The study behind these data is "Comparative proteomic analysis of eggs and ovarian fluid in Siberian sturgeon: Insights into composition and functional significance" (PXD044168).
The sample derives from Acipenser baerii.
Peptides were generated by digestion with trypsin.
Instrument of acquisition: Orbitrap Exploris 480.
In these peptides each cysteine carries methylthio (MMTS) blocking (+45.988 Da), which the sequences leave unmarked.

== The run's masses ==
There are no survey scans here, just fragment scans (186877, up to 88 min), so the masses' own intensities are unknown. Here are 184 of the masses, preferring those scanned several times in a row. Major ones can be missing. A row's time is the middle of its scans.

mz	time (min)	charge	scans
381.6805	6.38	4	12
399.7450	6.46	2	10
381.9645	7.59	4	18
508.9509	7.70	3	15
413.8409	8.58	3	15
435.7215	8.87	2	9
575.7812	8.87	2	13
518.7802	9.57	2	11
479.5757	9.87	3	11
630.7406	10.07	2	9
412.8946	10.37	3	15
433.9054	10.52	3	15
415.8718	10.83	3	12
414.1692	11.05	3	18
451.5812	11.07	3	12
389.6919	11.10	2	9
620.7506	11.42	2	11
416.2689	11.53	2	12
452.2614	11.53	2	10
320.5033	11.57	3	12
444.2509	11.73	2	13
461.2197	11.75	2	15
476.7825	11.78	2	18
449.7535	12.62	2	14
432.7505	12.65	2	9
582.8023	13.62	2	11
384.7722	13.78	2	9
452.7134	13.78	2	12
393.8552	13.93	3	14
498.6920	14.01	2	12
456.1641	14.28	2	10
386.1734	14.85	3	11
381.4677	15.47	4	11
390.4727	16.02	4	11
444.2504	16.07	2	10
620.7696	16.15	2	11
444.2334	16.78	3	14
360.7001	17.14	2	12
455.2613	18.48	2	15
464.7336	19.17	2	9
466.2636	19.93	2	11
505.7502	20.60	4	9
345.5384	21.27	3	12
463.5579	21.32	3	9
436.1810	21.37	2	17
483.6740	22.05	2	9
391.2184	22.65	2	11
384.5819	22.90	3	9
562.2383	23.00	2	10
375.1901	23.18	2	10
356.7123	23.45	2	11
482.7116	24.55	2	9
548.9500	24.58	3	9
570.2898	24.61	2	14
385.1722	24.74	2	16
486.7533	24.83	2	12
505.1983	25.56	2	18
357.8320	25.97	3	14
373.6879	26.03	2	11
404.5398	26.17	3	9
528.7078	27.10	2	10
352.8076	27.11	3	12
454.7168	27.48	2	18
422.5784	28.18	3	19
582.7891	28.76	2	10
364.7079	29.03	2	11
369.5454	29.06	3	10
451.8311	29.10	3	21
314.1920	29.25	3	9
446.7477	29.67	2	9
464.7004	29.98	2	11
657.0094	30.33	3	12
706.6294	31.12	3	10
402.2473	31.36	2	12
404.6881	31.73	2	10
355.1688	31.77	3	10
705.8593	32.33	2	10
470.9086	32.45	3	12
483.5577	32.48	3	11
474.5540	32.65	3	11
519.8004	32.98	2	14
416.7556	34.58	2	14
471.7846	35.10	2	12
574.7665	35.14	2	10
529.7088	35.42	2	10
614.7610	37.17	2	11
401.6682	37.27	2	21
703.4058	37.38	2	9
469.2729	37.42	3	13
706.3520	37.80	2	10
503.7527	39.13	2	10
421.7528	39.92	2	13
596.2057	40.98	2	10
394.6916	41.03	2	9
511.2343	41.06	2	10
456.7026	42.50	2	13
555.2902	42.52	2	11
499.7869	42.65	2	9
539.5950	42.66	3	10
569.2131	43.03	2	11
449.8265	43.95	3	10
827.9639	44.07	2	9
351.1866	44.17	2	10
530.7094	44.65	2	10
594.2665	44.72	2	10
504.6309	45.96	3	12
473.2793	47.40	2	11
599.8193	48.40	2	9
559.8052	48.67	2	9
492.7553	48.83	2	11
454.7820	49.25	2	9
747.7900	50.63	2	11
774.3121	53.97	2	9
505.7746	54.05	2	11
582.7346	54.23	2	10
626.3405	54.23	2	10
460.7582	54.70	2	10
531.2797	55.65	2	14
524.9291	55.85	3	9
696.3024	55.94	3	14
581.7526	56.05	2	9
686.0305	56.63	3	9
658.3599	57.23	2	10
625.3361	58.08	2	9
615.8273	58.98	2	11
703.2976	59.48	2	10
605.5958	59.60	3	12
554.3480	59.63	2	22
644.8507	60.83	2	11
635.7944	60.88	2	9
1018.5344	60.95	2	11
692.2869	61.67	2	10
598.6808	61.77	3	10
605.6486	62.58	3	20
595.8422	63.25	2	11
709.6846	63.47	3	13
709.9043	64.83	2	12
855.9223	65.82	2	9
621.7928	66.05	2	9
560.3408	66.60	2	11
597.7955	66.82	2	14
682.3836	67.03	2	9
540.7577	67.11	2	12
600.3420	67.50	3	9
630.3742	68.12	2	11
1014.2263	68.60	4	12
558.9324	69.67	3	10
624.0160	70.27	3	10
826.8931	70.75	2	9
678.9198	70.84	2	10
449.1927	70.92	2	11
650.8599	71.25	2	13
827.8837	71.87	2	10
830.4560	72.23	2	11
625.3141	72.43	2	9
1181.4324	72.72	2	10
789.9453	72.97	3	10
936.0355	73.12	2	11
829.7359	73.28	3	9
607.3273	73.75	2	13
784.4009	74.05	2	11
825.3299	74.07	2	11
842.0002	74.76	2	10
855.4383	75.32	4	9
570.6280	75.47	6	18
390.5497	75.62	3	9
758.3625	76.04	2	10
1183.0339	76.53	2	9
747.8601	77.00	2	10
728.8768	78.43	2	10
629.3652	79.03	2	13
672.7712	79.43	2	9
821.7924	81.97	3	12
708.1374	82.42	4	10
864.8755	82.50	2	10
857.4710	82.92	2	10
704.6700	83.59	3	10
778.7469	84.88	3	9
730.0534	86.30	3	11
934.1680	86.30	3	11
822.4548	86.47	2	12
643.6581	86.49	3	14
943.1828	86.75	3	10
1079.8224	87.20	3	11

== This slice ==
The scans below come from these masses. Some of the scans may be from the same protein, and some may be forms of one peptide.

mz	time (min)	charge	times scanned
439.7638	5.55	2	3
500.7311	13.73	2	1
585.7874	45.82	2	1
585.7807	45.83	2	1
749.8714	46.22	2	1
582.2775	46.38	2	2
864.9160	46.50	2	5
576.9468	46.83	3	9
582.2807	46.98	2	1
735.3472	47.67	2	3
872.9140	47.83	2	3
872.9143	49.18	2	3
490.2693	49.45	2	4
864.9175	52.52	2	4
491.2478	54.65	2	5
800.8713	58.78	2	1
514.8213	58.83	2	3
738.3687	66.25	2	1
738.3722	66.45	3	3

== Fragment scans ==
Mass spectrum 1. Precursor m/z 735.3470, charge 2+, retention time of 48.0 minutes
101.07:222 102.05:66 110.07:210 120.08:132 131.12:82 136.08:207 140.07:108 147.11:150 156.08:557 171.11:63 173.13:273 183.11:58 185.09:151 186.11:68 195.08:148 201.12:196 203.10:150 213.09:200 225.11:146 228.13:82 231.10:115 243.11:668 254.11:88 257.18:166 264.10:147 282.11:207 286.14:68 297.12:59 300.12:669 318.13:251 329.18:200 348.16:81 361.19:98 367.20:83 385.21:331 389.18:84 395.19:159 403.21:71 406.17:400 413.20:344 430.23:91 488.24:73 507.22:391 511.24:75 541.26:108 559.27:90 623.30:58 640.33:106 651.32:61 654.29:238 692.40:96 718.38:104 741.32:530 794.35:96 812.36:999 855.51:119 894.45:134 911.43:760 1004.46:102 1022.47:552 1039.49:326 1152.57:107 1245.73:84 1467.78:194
Peak labels:
- y1 +H, 156.08
- y2 +S, 243.11
- y3 +Y, 406.17
- y4 +T, 507.22
- y5 +F, 654.29
- y6 +S, 741.32
- y7 +A, 812.36
- y8 +V, 911.43
- y9 +Q, 1039.49
- y10 +L, 1152.57
- b2 +ET, 231.10
- b3 +S, 318.13
- b5 +LQ, 559.27
- y7-H2O, 794.35
- y9-NH3, 1022.47
- y9-H2O++, 511.24
- b2-H2O, 213.09
- b3-H2O, 300.12
- b4-H2O, 413.20
- b5-H2O, 541.26
- b6-H2O, 640.33
- a2, 203.10
- internal VA, 171.11
- internal SL-CO, 173.13
- internal SL-H2O, 183.11
- internal SL, 201.12
- internal QV, 228.13
- internal SLQ, 329.18
- internal TSLQ, 430.23
- imm. Q, 101.07
- imm. H, 110.07
- imm. F, 120.08
- imm. Y, 136.08
Likeliest peptide: ETSLQVASFTYSH
Probability: 99%

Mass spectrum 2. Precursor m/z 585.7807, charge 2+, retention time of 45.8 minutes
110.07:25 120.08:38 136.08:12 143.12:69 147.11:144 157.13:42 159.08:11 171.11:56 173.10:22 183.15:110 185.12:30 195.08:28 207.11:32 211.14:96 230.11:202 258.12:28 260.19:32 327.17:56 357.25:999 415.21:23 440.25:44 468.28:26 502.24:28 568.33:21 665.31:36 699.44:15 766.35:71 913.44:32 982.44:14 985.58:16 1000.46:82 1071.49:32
Peak labels:
- y1 +K, 147.11
- y3 +HM, 415.21
- y4 +S, 502.24
- y5 +Y, 665.31
- y6 +T, 766.35
- y8 +SF, 1000.46
- y9 +A, 1071.49
- b2 +VA, 171.11
- y8-H2O, 982.44
- a2, 143.12
- imm. H, 110.07
- imm. F, 120.08
- imm. Y, 136.08
Likeliest peptide: VASFTYSHMK
Probability: 99%

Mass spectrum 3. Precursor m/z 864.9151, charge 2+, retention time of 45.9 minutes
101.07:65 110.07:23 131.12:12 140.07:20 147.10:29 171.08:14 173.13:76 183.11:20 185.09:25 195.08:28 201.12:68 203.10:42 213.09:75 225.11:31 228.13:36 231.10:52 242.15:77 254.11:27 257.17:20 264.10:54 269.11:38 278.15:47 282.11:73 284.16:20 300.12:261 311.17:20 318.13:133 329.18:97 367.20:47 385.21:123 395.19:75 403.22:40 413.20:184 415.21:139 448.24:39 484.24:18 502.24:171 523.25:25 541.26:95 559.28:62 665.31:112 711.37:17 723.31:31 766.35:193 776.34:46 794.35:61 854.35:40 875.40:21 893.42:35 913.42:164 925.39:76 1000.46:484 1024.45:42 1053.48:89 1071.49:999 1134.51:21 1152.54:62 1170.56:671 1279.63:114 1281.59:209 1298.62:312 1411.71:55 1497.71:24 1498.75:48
Against scan 1, the neutral mass is about 259.14 Da heavier. Shared peaks include scan 1's b2, b3 and b5. Shifted by that mass: that scan's y1 to 415.21 (y3 here), y2 to 502.24 (y4 here), y3 to 665.31 (y5 here), y4 to 766.35 (y6 here), y5 to 913.42 (y7 here).
Peak labels:
- y2 +MK, 278.15
- y3 +H, 415.21
- y4 +S, 502.24
- y5 +Y, 665.31
- y6 +T, 766.35
- y7 +F, 913.42
- y8 +S, 1000.46
- y9 +A, 1071.49
- y10 +V, 1170.56
- y11 +Q, 1298.62
- y12 +L, 1411.71
- b2 +ET, 231.10
- b3 +S, 318.13
- b5 +LQ, 559.28
- y4-H2O, 484.24
- y9-H2O, 1053.48
- y11-NH3, 1281.59
- b2-H2O, 213.09
- b3-H2O, 300.12
- b4-H2O, 413.20
- b5-H2O, 541.26
- b7-H2O, 711.37
- a2, 203.10
- internal SL-CO, 173.13
- internal SL-H2O, 183.11
- internal SL, 201.12
- internal QV, 228.13
- internal LQ, 242.15
- internal HM, 269.11
- internal SLQ-H2O, 311.17
- internal SLQ, 329.18
- imm. Q, 101.07
- imm. H, 110.07
Likeliest peptide: ETSLQVASFTYSHMK
Probability: 99%

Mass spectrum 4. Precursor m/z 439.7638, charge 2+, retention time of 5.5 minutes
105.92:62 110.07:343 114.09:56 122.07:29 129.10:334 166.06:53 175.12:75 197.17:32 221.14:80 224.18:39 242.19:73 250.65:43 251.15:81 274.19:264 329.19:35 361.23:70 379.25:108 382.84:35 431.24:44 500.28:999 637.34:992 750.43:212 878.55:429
Peak labels:
- y1 +R, 175.12
- y2 +V, 274.19
- y4 +PE, 500.28
- y4++, 250.65
- y5 +H, 637.34
- y6 +L, 750.43
- b2 +KL, 242.19
- b3 +H, 379.25
- b2-H2O, 224.18
- b3-H2O, 361.23
- internal LH, 251.15
- imm. H, 110.07
Likeliest peptide: KLHPEVR
Probability: 99%

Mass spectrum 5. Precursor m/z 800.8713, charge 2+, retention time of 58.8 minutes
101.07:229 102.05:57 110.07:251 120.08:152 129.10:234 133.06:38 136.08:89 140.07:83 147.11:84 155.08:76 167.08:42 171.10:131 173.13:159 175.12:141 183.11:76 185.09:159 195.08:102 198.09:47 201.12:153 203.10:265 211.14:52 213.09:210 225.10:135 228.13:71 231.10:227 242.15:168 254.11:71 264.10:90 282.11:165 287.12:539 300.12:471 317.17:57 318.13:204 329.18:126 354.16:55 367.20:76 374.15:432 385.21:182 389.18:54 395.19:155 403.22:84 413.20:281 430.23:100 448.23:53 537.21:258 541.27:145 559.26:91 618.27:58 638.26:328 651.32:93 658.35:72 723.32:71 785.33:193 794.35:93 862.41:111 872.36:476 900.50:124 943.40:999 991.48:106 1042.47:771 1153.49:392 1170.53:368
Against scan 3, this peptide measures about 128.09 Da lighter. Shared peaks include that scan's b2 and b3. Shifted by that mass: scan 3's y3 to 287.12 (y2 here), y4 to 374.15 (y3 here), y5 to 537.21 (y4 here), y6 to 638.26 (y5 here), y7 to 785.33 (y6 here).
Peak labels:
- y2 +HM, 287.12
- y3 +S, 374.15
- y4 +Y, 537.21
- y5 +T, 638.26
- y6 +F, 785.33
- y7 +S, 872.36
- y8 +A, 943.40
- y9 +V, 1042.47
- y10 +Q, 1170.53
- b2 +ET, 231.10
- b3 +S, 318.13
- b6 +LQV, 658.35
- y10-NH3, 1153.49
- b2-H2O, 213.09
- b3-H2O, 300.12
- b4-H2O, 413.20
- b5-H2O, 541.27
- a2, 203.10
- internal SL-CO, 173.13
- internal SL-H2O, 183.11
- internal SL, 201.12
- internal SH, 225.10
- internal QV, 228.13
- internal LQ, 242.15
- internal SLQ, 329.18
- internal TSLQ, 430.23
- imm. Q, 101.07
- imm. H, 110.07
- imm. F, 120.08
- imm. Y, 136.08
Likeliest peptide: ETSLQVASFTYSHM
Probability: 99%

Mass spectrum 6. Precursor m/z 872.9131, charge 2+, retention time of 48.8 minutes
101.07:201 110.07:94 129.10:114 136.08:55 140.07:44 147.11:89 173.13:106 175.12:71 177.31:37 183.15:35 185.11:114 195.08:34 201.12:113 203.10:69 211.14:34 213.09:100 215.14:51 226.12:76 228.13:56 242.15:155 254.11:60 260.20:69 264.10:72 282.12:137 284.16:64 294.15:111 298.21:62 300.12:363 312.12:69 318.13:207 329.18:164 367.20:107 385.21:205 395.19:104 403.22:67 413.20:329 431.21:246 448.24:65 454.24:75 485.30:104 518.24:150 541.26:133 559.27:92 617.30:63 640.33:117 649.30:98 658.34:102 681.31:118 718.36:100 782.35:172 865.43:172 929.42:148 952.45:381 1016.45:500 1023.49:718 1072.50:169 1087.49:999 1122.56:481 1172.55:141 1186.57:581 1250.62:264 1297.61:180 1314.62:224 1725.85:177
Against scan 3, this peptide measures about 16.00 Da heavier. Recurring here: that scan's b3 and b5. Shifted by that mass: scan 3's y2 to 294.15, y4 to 518.24, y5 to 681.31, y6 to 782.35, y7 to 929.42.
Peak labels:
- y1 +K, 147.11
- y2 +M[Oxidation], 294.15
- y4 +SH, 518.24
- y5 +Y, 681.31
- y6 +T, 782.35
- y7 +F, 929.42
- y8 +S, 1016.45
- y9 +A, 1087.49
- y10 +V, 1186.57
- b3 +ETS, 318.13
- b4 +L, 431.21
- b5 +Q, 559.27
- b6 +V, 658.34
- b12, 1314.62
- y1-H2O, 129.10
- y4-CH4SO, 454.24
- y5-CH4SO, 617.30
- y8-CH4SO, 952.45
- y9-CH4SO, 1023.49
- y10-CH4SO, 1122.56
- y11-CH4SO, 1250.62
- y11-NH3++, 649.30
- b2-H2O, 213.09
- b3-H2O, 300.12
- b4-H2O, 413.20
- b5-H2O, 541.26
- b6-H2O, 640.33
- b12-NH3, 1297.61
- a2, 203.10
- a4, 403.22
- internal SL-CO, 173.13
- internal SL, 201.12
- internal QV, 228.13
- internal LQ, 242.15
- imm. H, 110.07
- imm. Y, 136.08
Likeliest peptide: ETSLQVASFTYSHM[Oxidation]K
Probability: 99%

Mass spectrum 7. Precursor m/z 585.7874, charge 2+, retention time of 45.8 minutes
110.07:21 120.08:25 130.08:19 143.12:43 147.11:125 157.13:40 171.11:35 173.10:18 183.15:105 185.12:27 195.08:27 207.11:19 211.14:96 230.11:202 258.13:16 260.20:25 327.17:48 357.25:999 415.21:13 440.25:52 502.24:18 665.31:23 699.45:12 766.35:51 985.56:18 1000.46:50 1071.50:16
The same precursor as scan 2 and at about the same time. Recurring here: scan 2's b2, y1, y3, y4, y5, y6, y8 and y9.
Peak labels:
- y1 +K, 147.11
- y3 +HM, 415.21
- y4 +S, 502.24
- y5 +Y, 665.31
- y6 +T, 766.35
- y8 +SF, 1000.46
- y9 +A, 1071.50
- b2 +VA, 171.11
- a2, 143.12
- imm. H, 110.07
- imm. F, 120.08
Likeliest peptide: VASFTYSHMK
Probability: 99%

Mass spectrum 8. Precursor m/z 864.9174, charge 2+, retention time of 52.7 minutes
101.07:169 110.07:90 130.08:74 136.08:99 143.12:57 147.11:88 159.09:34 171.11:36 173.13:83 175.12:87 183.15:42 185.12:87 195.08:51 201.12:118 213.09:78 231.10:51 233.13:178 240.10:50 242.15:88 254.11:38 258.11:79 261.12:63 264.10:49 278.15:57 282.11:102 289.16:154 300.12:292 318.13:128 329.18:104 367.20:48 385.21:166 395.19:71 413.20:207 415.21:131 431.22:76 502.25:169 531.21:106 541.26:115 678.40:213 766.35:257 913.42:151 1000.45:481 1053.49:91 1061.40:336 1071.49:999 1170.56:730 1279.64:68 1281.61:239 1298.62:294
Same precursor as scan 3, but 7 min later. Recurring here: that scan's y3, y4, y6, y7, y8, y9, y10 and y11.
Peak labels:
- y1 +K, 147.11
- y2 +M, 278.15
- y3 +H, 415.21
- y4 +S, 502.25
- y6 +TY, 766.35
- y7 +F, 913.42
- y8 +S, 1000.45
- y9 +A, 1071.49
- y10 +V, 1170.56
- y11 +Q, 1298.62
- b2 +ET, 231.10
- b3 +S, 318.13
- b4 +L, 431.22
- y2-NH3, 261.12
- y9-H2O, 1053.49
- y11-NH3, 1281.61
- b2-H2O, 213.09
- b3-H2O, 300.12
- b4-H2O, 413.20
- b5-H2O, 541.26
- internal VA-CO, 143.12
- internal VA, 171.11
- internal SL-CO, 173.13
- internal SL, 201.12
- internal LQ, 242.15
- internal SLQ, 329.18
- imm. Q, 101.07
- imm. H, 110.07
- imm. Y, 136.08
Likeliest peptide: ETSLQVASFTYSHMK
Probability: 99%

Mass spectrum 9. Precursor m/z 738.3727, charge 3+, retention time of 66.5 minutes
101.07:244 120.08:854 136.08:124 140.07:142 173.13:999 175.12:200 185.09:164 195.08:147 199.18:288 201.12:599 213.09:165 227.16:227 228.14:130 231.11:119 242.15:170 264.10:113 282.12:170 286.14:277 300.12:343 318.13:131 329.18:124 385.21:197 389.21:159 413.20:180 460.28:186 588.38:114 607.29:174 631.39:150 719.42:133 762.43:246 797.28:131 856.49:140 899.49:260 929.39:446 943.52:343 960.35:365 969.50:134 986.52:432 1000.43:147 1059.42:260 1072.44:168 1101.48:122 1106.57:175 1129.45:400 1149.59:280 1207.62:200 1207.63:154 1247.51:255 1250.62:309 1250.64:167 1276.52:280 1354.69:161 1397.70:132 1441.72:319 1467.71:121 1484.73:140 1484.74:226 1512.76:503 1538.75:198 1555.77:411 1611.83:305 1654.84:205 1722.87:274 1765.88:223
Against scan 8, the neutral mass is about 484.28 Da heavier. Recurring here: scan 8's b3. Moved by the same mass: scan 8's y1 to 631.39 (y5 here), y2 to 762.43 (y6 here), y3 to 899.49 (y7 here), y4 to 986.52 (y8 here), y6 to 1250.64 (y10 here).
Peak labels:
- y1 +R, 175.12
- y5, 631.39
- y6 +M, 762.43
- y7 +H, 899.49
- y8 +S, 986.52
- y9 +Y, 1149.59
- y10 +T, 1250.64
- y11 +F, 1397.70
- y12 +S, 1484.73
- y13 +A, 1555.77
- y14 +V, 1654.84
- b3 +ETS, 318.13
- y8-NH3, 969.50
- y12-NH3, 1467.71
- y13-NH3, 1538.75
- y15-NH3, 1765.88
- b2-H2O, 213.09
- b3-H2O, 300.12
- b4-H2O, 413.20
- internal SLQ, 329.18
- imm. Q, 101.07
- imm. F, 120.08
- imm. Y, 136.08
Likeliest peptide: ETSLQVASFTYSHMK[Carbamyl]ALTR
Probability: 85%

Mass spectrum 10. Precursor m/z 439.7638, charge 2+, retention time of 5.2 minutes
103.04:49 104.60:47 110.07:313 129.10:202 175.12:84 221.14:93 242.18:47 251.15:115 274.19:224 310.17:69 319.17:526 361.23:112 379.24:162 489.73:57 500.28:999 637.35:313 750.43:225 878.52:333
Same precursor as scan 4 and at about the same time. Recurring here: scan 4's b2, b3, y1, y2, y4, y5 and y6.
Peak labels:
- y1 +R, 175.12
- y2 +V, 274.19
- y4 +PE, 500.28
- y5 +H, 637.35
- y5++, 319.17
- y6 +L, 750.43
- b2 +KL, 242.18
- b3 +H, 379.24
- y5-H2O++, 310.17
- b3-H2O, 361.23
- prec, 878.52
- internal LH, 251.15
- imm. H, 110.07
Likeliest peptide: KLHPEVR
Probability: 99%

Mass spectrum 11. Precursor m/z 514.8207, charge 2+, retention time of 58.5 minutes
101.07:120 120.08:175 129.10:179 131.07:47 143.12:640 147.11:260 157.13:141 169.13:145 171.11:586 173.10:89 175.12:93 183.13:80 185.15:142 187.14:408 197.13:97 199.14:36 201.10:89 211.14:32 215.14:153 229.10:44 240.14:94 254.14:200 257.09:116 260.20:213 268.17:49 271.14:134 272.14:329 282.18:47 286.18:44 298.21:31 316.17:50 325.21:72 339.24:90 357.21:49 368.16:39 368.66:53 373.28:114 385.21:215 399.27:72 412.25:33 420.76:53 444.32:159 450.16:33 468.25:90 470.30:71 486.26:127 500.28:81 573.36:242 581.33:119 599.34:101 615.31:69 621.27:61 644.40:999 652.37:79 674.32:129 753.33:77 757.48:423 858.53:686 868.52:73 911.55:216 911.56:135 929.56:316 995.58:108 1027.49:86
Peak labels:
- y1 +K, 147.11
- y2 +L, 260.20
- y3 +L, 373.28
- y4 +A, 444.32
- y5 +E, 573.36
- y6 +A, 644.40
- y7 +L, 757.48
- y8 +T, 858.53
- y9 +A, 929.56
- b2 +VA, 171.11
- y1-H2O, 129.10
- y8-H2O++, 420.76
- y9-H2O, 911.56
- a2, 143.12
- internal TL-CO, 187.14
- internal TL-H2O, 197.13
- internal TL, 215.14
- internal ATL-H2O, 268.17
- internal ATL, 286.18
- internal ALL, 298.21
- internal ATLA, 357.21
- internal LAEA, 385.21
Likeliest peptide: VATLAEALLK
Probability: 99%

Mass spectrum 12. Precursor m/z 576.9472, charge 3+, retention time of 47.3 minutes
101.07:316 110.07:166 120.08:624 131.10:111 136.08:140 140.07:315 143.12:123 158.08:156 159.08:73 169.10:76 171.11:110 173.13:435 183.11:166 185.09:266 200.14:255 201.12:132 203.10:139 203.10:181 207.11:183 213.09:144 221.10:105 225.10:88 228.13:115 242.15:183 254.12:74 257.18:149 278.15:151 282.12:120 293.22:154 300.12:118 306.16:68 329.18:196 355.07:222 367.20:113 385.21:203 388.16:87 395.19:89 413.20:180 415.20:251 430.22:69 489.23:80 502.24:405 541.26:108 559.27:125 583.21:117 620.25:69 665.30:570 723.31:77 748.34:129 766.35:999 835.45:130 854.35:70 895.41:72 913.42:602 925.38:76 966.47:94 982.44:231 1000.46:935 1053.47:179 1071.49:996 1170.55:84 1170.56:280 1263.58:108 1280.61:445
Same neutral mass as scan 8, in a different charge state, but 5 min earlier. Shared peaks include that scan's y2, y3, y4, y6, y7, y8, y9 and y10.
Peak labels:
- y2 +MK, 278.15
- y3 +H, 415.20
- y4 +S, 502.24
- y5 +Y, 665.30
- y6 +T, 766.35
- y7 +F, 913.42
- y8 +S, 1000.46
- y9 +A, 1071.49
- y10 +V, 1170.56
- b5, 559.27
- y6-H2O, 748.34
- y7-H2O, 895.41
- y8-H2O, 982.44
- y9-H2O, 1053.47
- y11-H2O, 1280.61
- b2-H2O, 213.09
- b3-H2O, 300.12
- b4-H2O, 413.20
- b5-H2O, 541.26
- a2, 203.10
- internal QV-CO, 200.14
- internal QV, 228.13
- internal LQ, 242.15
- internal SLQ, 329.18
- internal YSH, 388.16
- imm. Q, 101.07
- imm. H, 110.07
- imm. F, 120.08
- imm. Y, 136.08
Likeliest peptide: ETSLQVASFTYSHMK
Probability: 99%

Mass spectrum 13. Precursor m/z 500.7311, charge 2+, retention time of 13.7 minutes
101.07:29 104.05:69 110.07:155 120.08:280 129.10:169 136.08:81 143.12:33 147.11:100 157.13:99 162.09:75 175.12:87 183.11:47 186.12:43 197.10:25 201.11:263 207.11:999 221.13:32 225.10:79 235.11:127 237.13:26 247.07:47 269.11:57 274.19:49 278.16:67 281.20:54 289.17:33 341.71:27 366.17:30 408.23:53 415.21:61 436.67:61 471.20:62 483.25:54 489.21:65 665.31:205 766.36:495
Compared with scan 2, this peptide measures about 170.10 Da lighter. Recurring here: scan 2's y1, y3, y5 and y6.
Peak labels:
- y1 +K, 147.11
- y2 +M, 278.16
- y3 +H, 415.21
- y5 +YS, 665.31
- y6 +T, 766.36
- b2 +SF, 235.11
- y1-H2O, 129.10
- a2, 207.11
- internal SH-CO, 197.10
- internal SH, 225.10
- internal HM, 269.11
- internal TYSH, 489.21
- imm. M, 104.05
- imm. H, 110.07
- imm. F, 120.08
- imm. Y, 136.08
Likeliest peptide: SFTYSHMK
Probability: 98%

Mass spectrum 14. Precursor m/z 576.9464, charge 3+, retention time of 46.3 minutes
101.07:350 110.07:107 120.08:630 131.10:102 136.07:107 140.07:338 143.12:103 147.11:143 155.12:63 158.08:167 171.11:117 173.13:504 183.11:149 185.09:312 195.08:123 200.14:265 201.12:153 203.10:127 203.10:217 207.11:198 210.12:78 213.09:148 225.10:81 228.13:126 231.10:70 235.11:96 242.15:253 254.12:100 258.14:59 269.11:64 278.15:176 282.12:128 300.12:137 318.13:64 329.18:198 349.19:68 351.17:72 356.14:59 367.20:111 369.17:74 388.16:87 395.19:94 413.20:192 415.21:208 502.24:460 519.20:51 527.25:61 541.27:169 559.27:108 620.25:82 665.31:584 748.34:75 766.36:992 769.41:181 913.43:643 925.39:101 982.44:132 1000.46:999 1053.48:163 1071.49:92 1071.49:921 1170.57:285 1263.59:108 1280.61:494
The same neutral mass as scan 3, in a different charge state and at about the same time. Recurring here: that scan's y3, y4, y5, y6, y7, y8, y9 and y10.
Peak labels:
- y1 +K, 147.11
- y2 +M, 278.15
- y3 +H, 415.21
- y4 +S, 502.24
- y5 +Y, 665.31
- y6 +T, 766.36
- y7 +F, 913.43
- y8 +S, 1000.46
- y9 +A, 1071.49
- y10 +V, 1170.57
- b2 +ET, 231.10
- b3 +S, 318.13
- b5 +LQ, 559.27
- y6-H2O, 748.34
- y8-H2O, 982.44
- y9-H2O, 1053.48
- y9-H2O++, 527.25
- y11-H2O, 1280.61
- b2-H2O, 213.09
- b3-H2O, 300.12
- b4-H2O, 413.20
- b5-H2O, 541.27
- a2, 203.10
- internal VA-CO, 143.12
- internal VA, 171.11
- internal QV-CO, 200.14
- internal SF-CO, 207.11
- internal SH, 225.10
- internal QV, 228.13
- internal SF, 235.11
- internal LQ, 242.15
- internal VAS, 258.14
- internal HM, 269.11
- internal SLQ, 329.18
- internal SHM, 356.14
- internal YSH, 388.16
- internal YSHM, 519.20
- imm. Q, 101.07
- imm. H, 110.07
- imm. F, 120.08
- imm. Y, 136.07
Likeliest peptide: ETSLQVASFTYSHMK
Probability: 99%

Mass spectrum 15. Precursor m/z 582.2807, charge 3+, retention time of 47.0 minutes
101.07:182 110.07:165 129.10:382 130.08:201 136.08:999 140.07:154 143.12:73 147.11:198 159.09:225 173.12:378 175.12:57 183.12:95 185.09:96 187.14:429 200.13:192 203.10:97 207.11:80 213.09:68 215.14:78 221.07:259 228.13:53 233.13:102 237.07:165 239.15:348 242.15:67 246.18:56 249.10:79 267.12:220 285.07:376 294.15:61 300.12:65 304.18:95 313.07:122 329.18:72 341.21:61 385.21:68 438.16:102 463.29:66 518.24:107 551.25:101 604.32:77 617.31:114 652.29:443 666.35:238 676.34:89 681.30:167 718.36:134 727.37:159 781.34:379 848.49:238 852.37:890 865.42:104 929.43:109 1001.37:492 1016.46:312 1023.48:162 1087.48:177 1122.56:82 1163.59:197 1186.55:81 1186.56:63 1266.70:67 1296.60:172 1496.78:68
The same neutral mass as scan 6, in a different charge state, but 2 min earlier. Recurring here: scan 6's y1, y2, y4, y5, y7, y8, y9 and y10.
Peak labels:
- y1 +K, 147.11
- y2 +M[Oxidation], 294.15
- y4 +SH, 518.24
- y5 +Y, 681.30
- y7 +FT, 929.43
- y8 +S, 1016.46
- y9 +A, 1087.48
- y10 +V, 1186.56
- y5-CH4SO, 617.31
- y6-CH4SO, 718.36
- y9-CH4SO, 1023.48
- y10-CH4SO, 1122.56
- b2-H2O, 213.09
- b3-H2O, 300.12
- b12-H2O, 1296.60
- a2, 203.10
- internal SLQ, 329.18
- imm. Q, 101.07
- imm. H, 110.07
- imm. Y, 136.08
Likeliest peptide: ETSLQVASFTYSHM[Oxidation]K
Probability: 99%
Likely also present: YCAETLNCR, charge 2, m/z 582.72; its peaks: y1 175.12, b2 313.07, y3 438.16, y4 551.25, y5 652.29, y6 781.34, y7 852.37, y8 1001.37

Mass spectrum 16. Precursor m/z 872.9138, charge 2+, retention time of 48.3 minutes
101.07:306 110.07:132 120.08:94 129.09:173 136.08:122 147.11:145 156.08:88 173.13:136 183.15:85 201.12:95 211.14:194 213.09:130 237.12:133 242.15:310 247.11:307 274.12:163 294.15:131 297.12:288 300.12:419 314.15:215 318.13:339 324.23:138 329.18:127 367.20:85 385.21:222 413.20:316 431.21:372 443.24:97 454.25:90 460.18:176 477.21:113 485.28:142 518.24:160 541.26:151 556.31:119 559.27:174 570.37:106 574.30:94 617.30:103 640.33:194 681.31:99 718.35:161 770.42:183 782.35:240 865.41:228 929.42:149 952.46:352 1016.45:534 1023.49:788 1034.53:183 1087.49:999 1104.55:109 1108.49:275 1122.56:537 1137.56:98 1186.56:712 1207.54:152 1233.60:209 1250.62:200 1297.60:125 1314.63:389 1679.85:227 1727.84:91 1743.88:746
The same precursor as scan 6 and at about the same time. The peaks in common include that scan's y2, y4, y5, y6, y7, y8, y9 and y10.
Peak labels:
- y2 +M[Oxidation]K, 294.15
- y4 +SH, 518.24
- y5 +Y, 681.31
- y6 +T, 782.35
- y7 +F, 929.42
- y8 +S, 1016.45
- y9 +A, 1087.49
- y10 +V, 1186.56
- b3 +ETS, 318.13
- b4 +L, 431.21
- b5 +Q, 559.27
- b12, 1314.63
- y5-CH4SO, 617.30
- y6-CH4SO, 718.35
- y8-CH4SO, 952.46
- y9-CH4SO, 1023.49
- y10-CH4SO, 1122.56
- y11-CH4SO, 1250.62
- b2-H2O, 213.09
- b3-H2O, 300.12
- b4-H2O, 413.20
- b5-H2O, 541.26
- b6-H2O, 640.33
- b12-NH3, 1297.60
- internal SL-CO, 173.13
- internal SL, 201.12
- internal LQ, 242.15
- internal SLQ, 329.18
- imm. Q, 101.07
- imm. H, 110.07
- imm. F, 120.08
- imm. Y, 136.08
Likeliest peptide: ETSLQVASFTYSHM[Oxidation]K
Probability: 99%

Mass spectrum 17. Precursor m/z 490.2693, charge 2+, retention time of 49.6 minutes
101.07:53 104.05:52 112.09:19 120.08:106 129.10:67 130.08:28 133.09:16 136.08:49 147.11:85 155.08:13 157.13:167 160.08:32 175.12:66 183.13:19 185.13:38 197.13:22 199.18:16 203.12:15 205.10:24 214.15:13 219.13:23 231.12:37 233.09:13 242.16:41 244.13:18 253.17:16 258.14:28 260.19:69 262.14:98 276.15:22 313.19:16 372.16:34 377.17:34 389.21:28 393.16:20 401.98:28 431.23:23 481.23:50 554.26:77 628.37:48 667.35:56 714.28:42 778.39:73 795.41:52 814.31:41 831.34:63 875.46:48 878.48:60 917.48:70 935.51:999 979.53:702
Peak labels:
- y1 +K, 147.11
- y2 +E, 276.15
- y4 +FM, 554.26
- y5 +I, 667.35
- y6 +Q, 795.41
- b2 +AL, 185.13
- b3 +Q, 313.19
- y1-H2O, 129.10
- y2-H2O, 258.14
- a2, 157.13
- prec, 979.53
- imm. Q, 101.07
- imm. M, 104.05
- imm. F, 120.08
Likeliest peptide: ALQIFMEK
Probability: 85%

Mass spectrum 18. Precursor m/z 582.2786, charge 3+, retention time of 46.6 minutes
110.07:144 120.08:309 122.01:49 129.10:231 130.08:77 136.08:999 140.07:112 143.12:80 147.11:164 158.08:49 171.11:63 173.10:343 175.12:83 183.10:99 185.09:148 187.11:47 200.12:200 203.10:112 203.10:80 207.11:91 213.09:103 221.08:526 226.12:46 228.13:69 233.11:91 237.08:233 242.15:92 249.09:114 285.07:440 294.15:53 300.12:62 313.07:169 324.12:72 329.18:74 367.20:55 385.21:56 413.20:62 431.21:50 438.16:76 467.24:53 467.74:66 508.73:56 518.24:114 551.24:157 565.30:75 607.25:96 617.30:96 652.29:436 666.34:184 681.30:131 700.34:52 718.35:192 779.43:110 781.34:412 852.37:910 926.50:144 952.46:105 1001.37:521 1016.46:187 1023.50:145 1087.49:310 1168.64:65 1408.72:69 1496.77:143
Same neutral mass as scan 16, in a different charge state, but 2 min earlier. Recurring here: scan 16's y2, y4, y5, y8 and y9.
Peak labels:
- y1 +K, 147.11
- y2 +M[Oxidation], 294.15
- y4 +SH, 518.24
- y5 +Y, 681.30
- y8 +SFT, 1016.46
- y8++, 508.73
- y9 +A, 1087.49
- y5-CH4SO, 617.30
- y6-CH4SO, 718.35
- y8-CH4SO, 952.46
- b2-H2O, 213.09
- b3-H2O, 300.12
- b4-H2O, 413.20
- a2, 203.10
- imm. H, 110.07
- imm. F, 120.08
- imm. Y, 136.08
Likeliest peptide: ETSLQVASFTYSHM[Oxidation]K
Probability: 99%
Likely also present: YCAETLNCR, charge 2, m/z 582.72; its peaks: y1 175.12, b2 313.07, y2 324.12, y3 438.16, y4 551.24, y5 652.29, y6 781.34, y7 852.37, y8 1001.37

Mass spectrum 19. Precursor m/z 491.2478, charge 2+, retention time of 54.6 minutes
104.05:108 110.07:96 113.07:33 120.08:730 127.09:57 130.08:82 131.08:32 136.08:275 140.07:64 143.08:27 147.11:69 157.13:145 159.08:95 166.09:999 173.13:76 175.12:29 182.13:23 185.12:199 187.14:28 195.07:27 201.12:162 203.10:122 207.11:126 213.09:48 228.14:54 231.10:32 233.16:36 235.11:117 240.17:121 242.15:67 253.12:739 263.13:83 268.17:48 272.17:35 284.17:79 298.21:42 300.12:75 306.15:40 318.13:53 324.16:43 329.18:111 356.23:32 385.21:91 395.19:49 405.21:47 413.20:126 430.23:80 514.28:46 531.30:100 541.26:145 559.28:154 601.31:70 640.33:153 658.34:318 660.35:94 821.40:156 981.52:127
Compared with scan 1, the neutral mass is about 488.20 Da lighter. The peaks in common include scan 1's b2, b3 and b5. Shifted by that mass: that scan's y5 to 166.09 (y1 here), y6 to 253.12 (y2 here), y7 to 324.16 (y3 here).
Peak labels:
- y1 +F, 166.09
- y2 +S, 253.12
- y3 +A, 324.16
- b2 +ET, 231.10
- b3 +S, 318.13
- b5 +LQ, 559.28
- b6 +V, 658.34
- y2-H2O, 235.11
- y3-H2O, 306.15
- y4-H2O, 405.21
- b2-H2O, 213.09
- b3-H2O, 300.12
- b4-H2O, 413.20
- b5-H2O, 541.26
- b6-H2O, 640.33
- a2, 203.10
- internal AS-CO, 131.08
- internal AS, 159.08
- internal SL-CO, 173.13
- internal SL, 201.12
- internal QV, 228.14
- internal LQ, 242.15
- internal SLQ, 329.18
- imm. F, 120.08
Likeliest peptide: ETSLQVASF
Probability: 99%

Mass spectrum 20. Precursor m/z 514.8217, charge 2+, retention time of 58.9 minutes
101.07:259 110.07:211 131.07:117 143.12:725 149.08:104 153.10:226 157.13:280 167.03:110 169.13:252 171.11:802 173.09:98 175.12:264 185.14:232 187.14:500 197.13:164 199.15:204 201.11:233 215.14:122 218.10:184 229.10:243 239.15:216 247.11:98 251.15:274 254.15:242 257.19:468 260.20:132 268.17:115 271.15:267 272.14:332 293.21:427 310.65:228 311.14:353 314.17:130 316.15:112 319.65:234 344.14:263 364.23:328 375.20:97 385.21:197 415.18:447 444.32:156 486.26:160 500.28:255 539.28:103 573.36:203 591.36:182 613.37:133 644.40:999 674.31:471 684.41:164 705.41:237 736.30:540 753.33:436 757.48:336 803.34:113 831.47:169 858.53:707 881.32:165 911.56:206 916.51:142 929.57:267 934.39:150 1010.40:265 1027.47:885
The same precursor as scan 11 and at about the same time. Shared peaks include scan 11's b2, y2, y4, y5, y6, y7, y8 and y9.
Peak labels:
- y2 +LK, 260.20
- y4 +AL, 444.32
- y5 +E, 573.36
- y6 +A, 644.40
- y7 +L, 757.48
- y8 +T, 858.53
- y9 +A, 929.57
- b2 +VA, 171.11
- y9-H2O, 911.56
- b2-H2O, 153.10
- b3-H2O, 254.15
- a2, 143.12
- internal LAE, 314.17
- internal LAEA, 385.21
Likeliest peptide: VATLAEALLK
Probability: 99%

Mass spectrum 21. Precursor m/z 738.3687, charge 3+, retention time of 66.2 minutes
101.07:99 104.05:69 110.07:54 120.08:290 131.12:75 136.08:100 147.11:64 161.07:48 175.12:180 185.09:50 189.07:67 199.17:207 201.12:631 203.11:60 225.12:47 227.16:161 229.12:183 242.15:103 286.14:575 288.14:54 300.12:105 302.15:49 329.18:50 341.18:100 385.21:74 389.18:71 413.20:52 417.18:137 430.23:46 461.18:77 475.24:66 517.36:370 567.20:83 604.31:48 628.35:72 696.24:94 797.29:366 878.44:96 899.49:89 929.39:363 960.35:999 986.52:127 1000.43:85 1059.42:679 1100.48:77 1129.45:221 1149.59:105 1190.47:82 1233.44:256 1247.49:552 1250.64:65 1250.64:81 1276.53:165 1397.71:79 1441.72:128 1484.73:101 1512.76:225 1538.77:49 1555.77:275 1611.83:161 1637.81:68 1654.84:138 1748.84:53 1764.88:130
The same precursor as scan 9 and at about the same time. Recurring here: that scan's y7, y8, y9, y10, y11, y12, y13 and y14.
Peak labels:
- y1 +R, 175.12
- y7, 899.49
- y8 +S, 986.52
- y9 +Y, 1149.59
- y10 +T, 1250.64
- y11 +F, 1397.71
- y12 +S, 1484.73
- y13 +A, 1555.77
- y14 +V, 1654.84
- y14-NH3, 1637.81
- y15-H2O, 1764.88
- b3-H2O, 300.12
- b4-H2O, 413.20
- imm. Q, 101.07
- imm. M, 104.05
- imm. H, 110.07
- imm. F, 120.08
- imm. Y, 136.08
Likeliest peptide: ETSLQVASFTYSHMK[Carbamyl]ALTR
Probability: 85%

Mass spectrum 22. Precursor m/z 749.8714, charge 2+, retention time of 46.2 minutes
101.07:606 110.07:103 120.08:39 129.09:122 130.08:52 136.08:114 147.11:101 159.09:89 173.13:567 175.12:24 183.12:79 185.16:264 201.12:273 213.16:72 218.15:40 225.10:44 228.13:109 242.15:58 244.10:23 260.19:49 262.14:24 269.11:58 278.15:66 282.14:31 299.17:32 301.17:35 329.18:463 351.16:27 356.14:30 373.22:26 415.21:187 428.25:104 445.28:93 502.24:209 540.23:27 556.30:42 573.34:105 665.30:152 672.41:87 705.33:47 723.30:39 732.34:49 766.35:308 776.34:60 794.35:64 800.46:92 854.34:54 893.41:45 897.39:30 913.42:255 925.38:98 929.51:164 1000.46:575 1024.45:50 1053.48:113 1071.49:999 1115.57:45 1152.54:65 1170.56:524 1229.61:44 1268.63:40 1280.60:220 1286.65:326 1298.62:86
Against scan 3, this peptide measures about 230.09 Da lighter. Shared peaks include that scan's y4, y5, y6, y7, y8, y9, y10 and y11. Moved by the same mass: that scan's b5 to 329.18 (b3 here).
Peak labels:
- y1 +K, 147.11
- y2 +M, 278.15
- y3 +H, 415.21
- y4 +S, 502.24
- y5 +Y, 665.30
- y6 +T, 766.35
- y7 +F, 913.42
- y8 +S, 1000.46
- y9 +A, 1071.49
- y10 +V, 1170.56
- y11 +Q, 1298.62
- b2 +SL, 201.12
- b3 +Q, 329.18
- b4 +V, 428.25
- y9-H2O, 1053.48
- y10-H2O, 1152.54
- y11-H2O, 1280.60
- a2, 173.13
- internal SH, 225.10
- internal QV, 228.13
- internal LQ, 242.15
- internal QVA, 299.17
- internal SHM, 356.14
- imm. Q, 101.07
- imm. H, 110.07
- imm. F, 120.08
- imm. Y, 136.08
Likeliest peptide: SLQVASFTYSHMK
Probability: 99%

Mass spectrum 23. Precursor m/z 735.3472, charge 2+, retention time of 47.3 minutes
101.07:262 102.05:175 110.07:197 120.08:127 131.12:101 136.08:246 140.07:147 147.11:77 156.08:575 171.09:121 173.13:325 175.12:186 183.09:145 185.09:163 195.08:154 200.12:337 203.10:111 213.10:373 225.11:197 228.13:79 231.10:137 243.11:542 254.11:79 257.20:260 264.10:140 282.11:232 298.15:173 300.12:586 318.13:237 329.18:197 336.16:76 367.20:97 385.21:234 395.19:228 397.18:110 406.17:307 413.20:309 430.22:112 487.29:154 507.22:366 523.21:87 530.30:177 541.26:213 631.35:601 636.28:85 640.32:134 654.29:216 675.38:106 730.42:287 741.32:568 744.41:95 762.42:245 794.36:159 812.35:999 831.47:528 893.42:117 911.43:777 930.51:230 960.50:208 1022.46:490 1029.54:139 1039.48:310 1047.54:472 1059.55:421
Same precursor as scan 1. Recurring here: scan 1's y2, y3, y4, y5, y6, y7, y8 and y9.
Peak labels:
- y1 +H, 156.08
- y2 +S, 243.11
- y3 +Y, 406.17
- y4 +T, 507.22
- y5 +F, 654.29
- y6 +S, 741.32
- y7 +A, 812.35
- y8 +V, 911.43
- y9 +Q, 1039.48
- b2 +ET, 231.10
- b3 +S, 318.13
- y5-H2O, 636.28
- y8-H2O, 893.42
- y9-NH3, 1022.46
- b3-H2O, 300.12
- b4-H2O, 413.20
- b5-H2O, 541.26
- b6-H2O, 640.32
- a1, 102.05
- a2, 203.10
- internal QV, 228.13
- internal SLQ, 329.18
- internal SFT, 336.16
- imm. Q, 101.07
- imm. H, 110.07
- imm. F, 120.08
- imm. Y, 136.08
Likeliest peptide: ETSLQVASFTYSH
Probability: 99%

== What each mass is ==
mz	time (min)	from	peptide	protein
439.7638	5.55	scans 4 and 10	KLHPEVR	Vitellogenin-like (A0AAD8G1Q3)
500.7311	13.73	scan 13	SFTYSHMK	Vitellogenin-like (A0AAD8G1Q3)
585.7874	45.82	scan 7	VASFTYSHMK	Vitellogenin-like (A0AAD8G1Q3)
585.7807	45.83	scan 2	VASFTYSHMK	Vitellogenin-like (A0AAD8G1Q3)
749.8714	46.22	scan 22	SLQVASFTYSHMK	Vitellogenin-like (A0AAD8G1Q3)
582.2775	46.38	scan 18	ETSLQVASFTYSHM[Oxidation]K	Vitellogenin-like (A0AAD8G1Q3)
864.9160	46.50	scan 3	ETSLQVASFTYSHMK	Vitellogenin-like (A0AAD8G1Q3)
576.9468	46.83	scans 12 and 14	ETSLQVASFTYSHMK	Vitellogenin-like (A0AAD8G1Q3)
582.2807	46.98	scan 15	ETSLQVASFTYSHM[Oxidation]K	Vitellogenin-like (A0AAD8G1Q3)
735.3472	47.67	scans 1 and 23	ETSLQVASFTYSH	Vitellogenin-like (A0AAD8G1Q3)
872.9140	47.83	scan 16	ETSLQVASFTYSHM[Oxidation]K	Vitellogenin-like (A0AAD8G1Q3)
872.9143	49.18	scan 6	ETSLQVASFTYSHM[Oxidation]K	Vitellogenin-like (A0AAD8G1Q3)
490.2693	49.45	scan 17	ALQIFMEK	Vitellogenin-like (A0AAD8G1Q3)
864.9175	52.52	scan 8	ETSLQVASFTYSHMK	Vitellogenin-like (A0AAD8G1Q3)
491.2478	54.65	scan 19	ETSLQVASF	Vitellogenin-like (A0AAD8G1Q3)
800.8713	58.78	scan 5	ETSLQVASFTYSHM	Vitellogenin-like (A0AAD8G1Q3)
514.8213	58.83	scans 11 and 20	VATLAEALLK	Vitellogenin-like (A0AAD8G1Q3)
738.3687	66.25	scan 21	ETSLQVASFTYSHMK[Carbamyl]ALTR	Vitellogenin-like (A0AAD8G1Q3)
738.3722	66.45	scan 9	ETSLQVASFTYSHMK[Carbamyl]ALTR	Vitellogenin-like (A0AAD8G1Q3)

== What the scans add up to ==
- Scans 1, 2, 3, 4, 5, 6, 7, 8, 9, 10, 11, 12, 13, 14, 15, 16, 17, 18, 19, 20, 21, 22 and 23: 11 peptides of Vitellogenin-like (AOXY_G13922, A0AAD8G1Q3, Acipenser oxyrinchus). These scans cover residues 537-551 and 568-596 of its 1749 residues.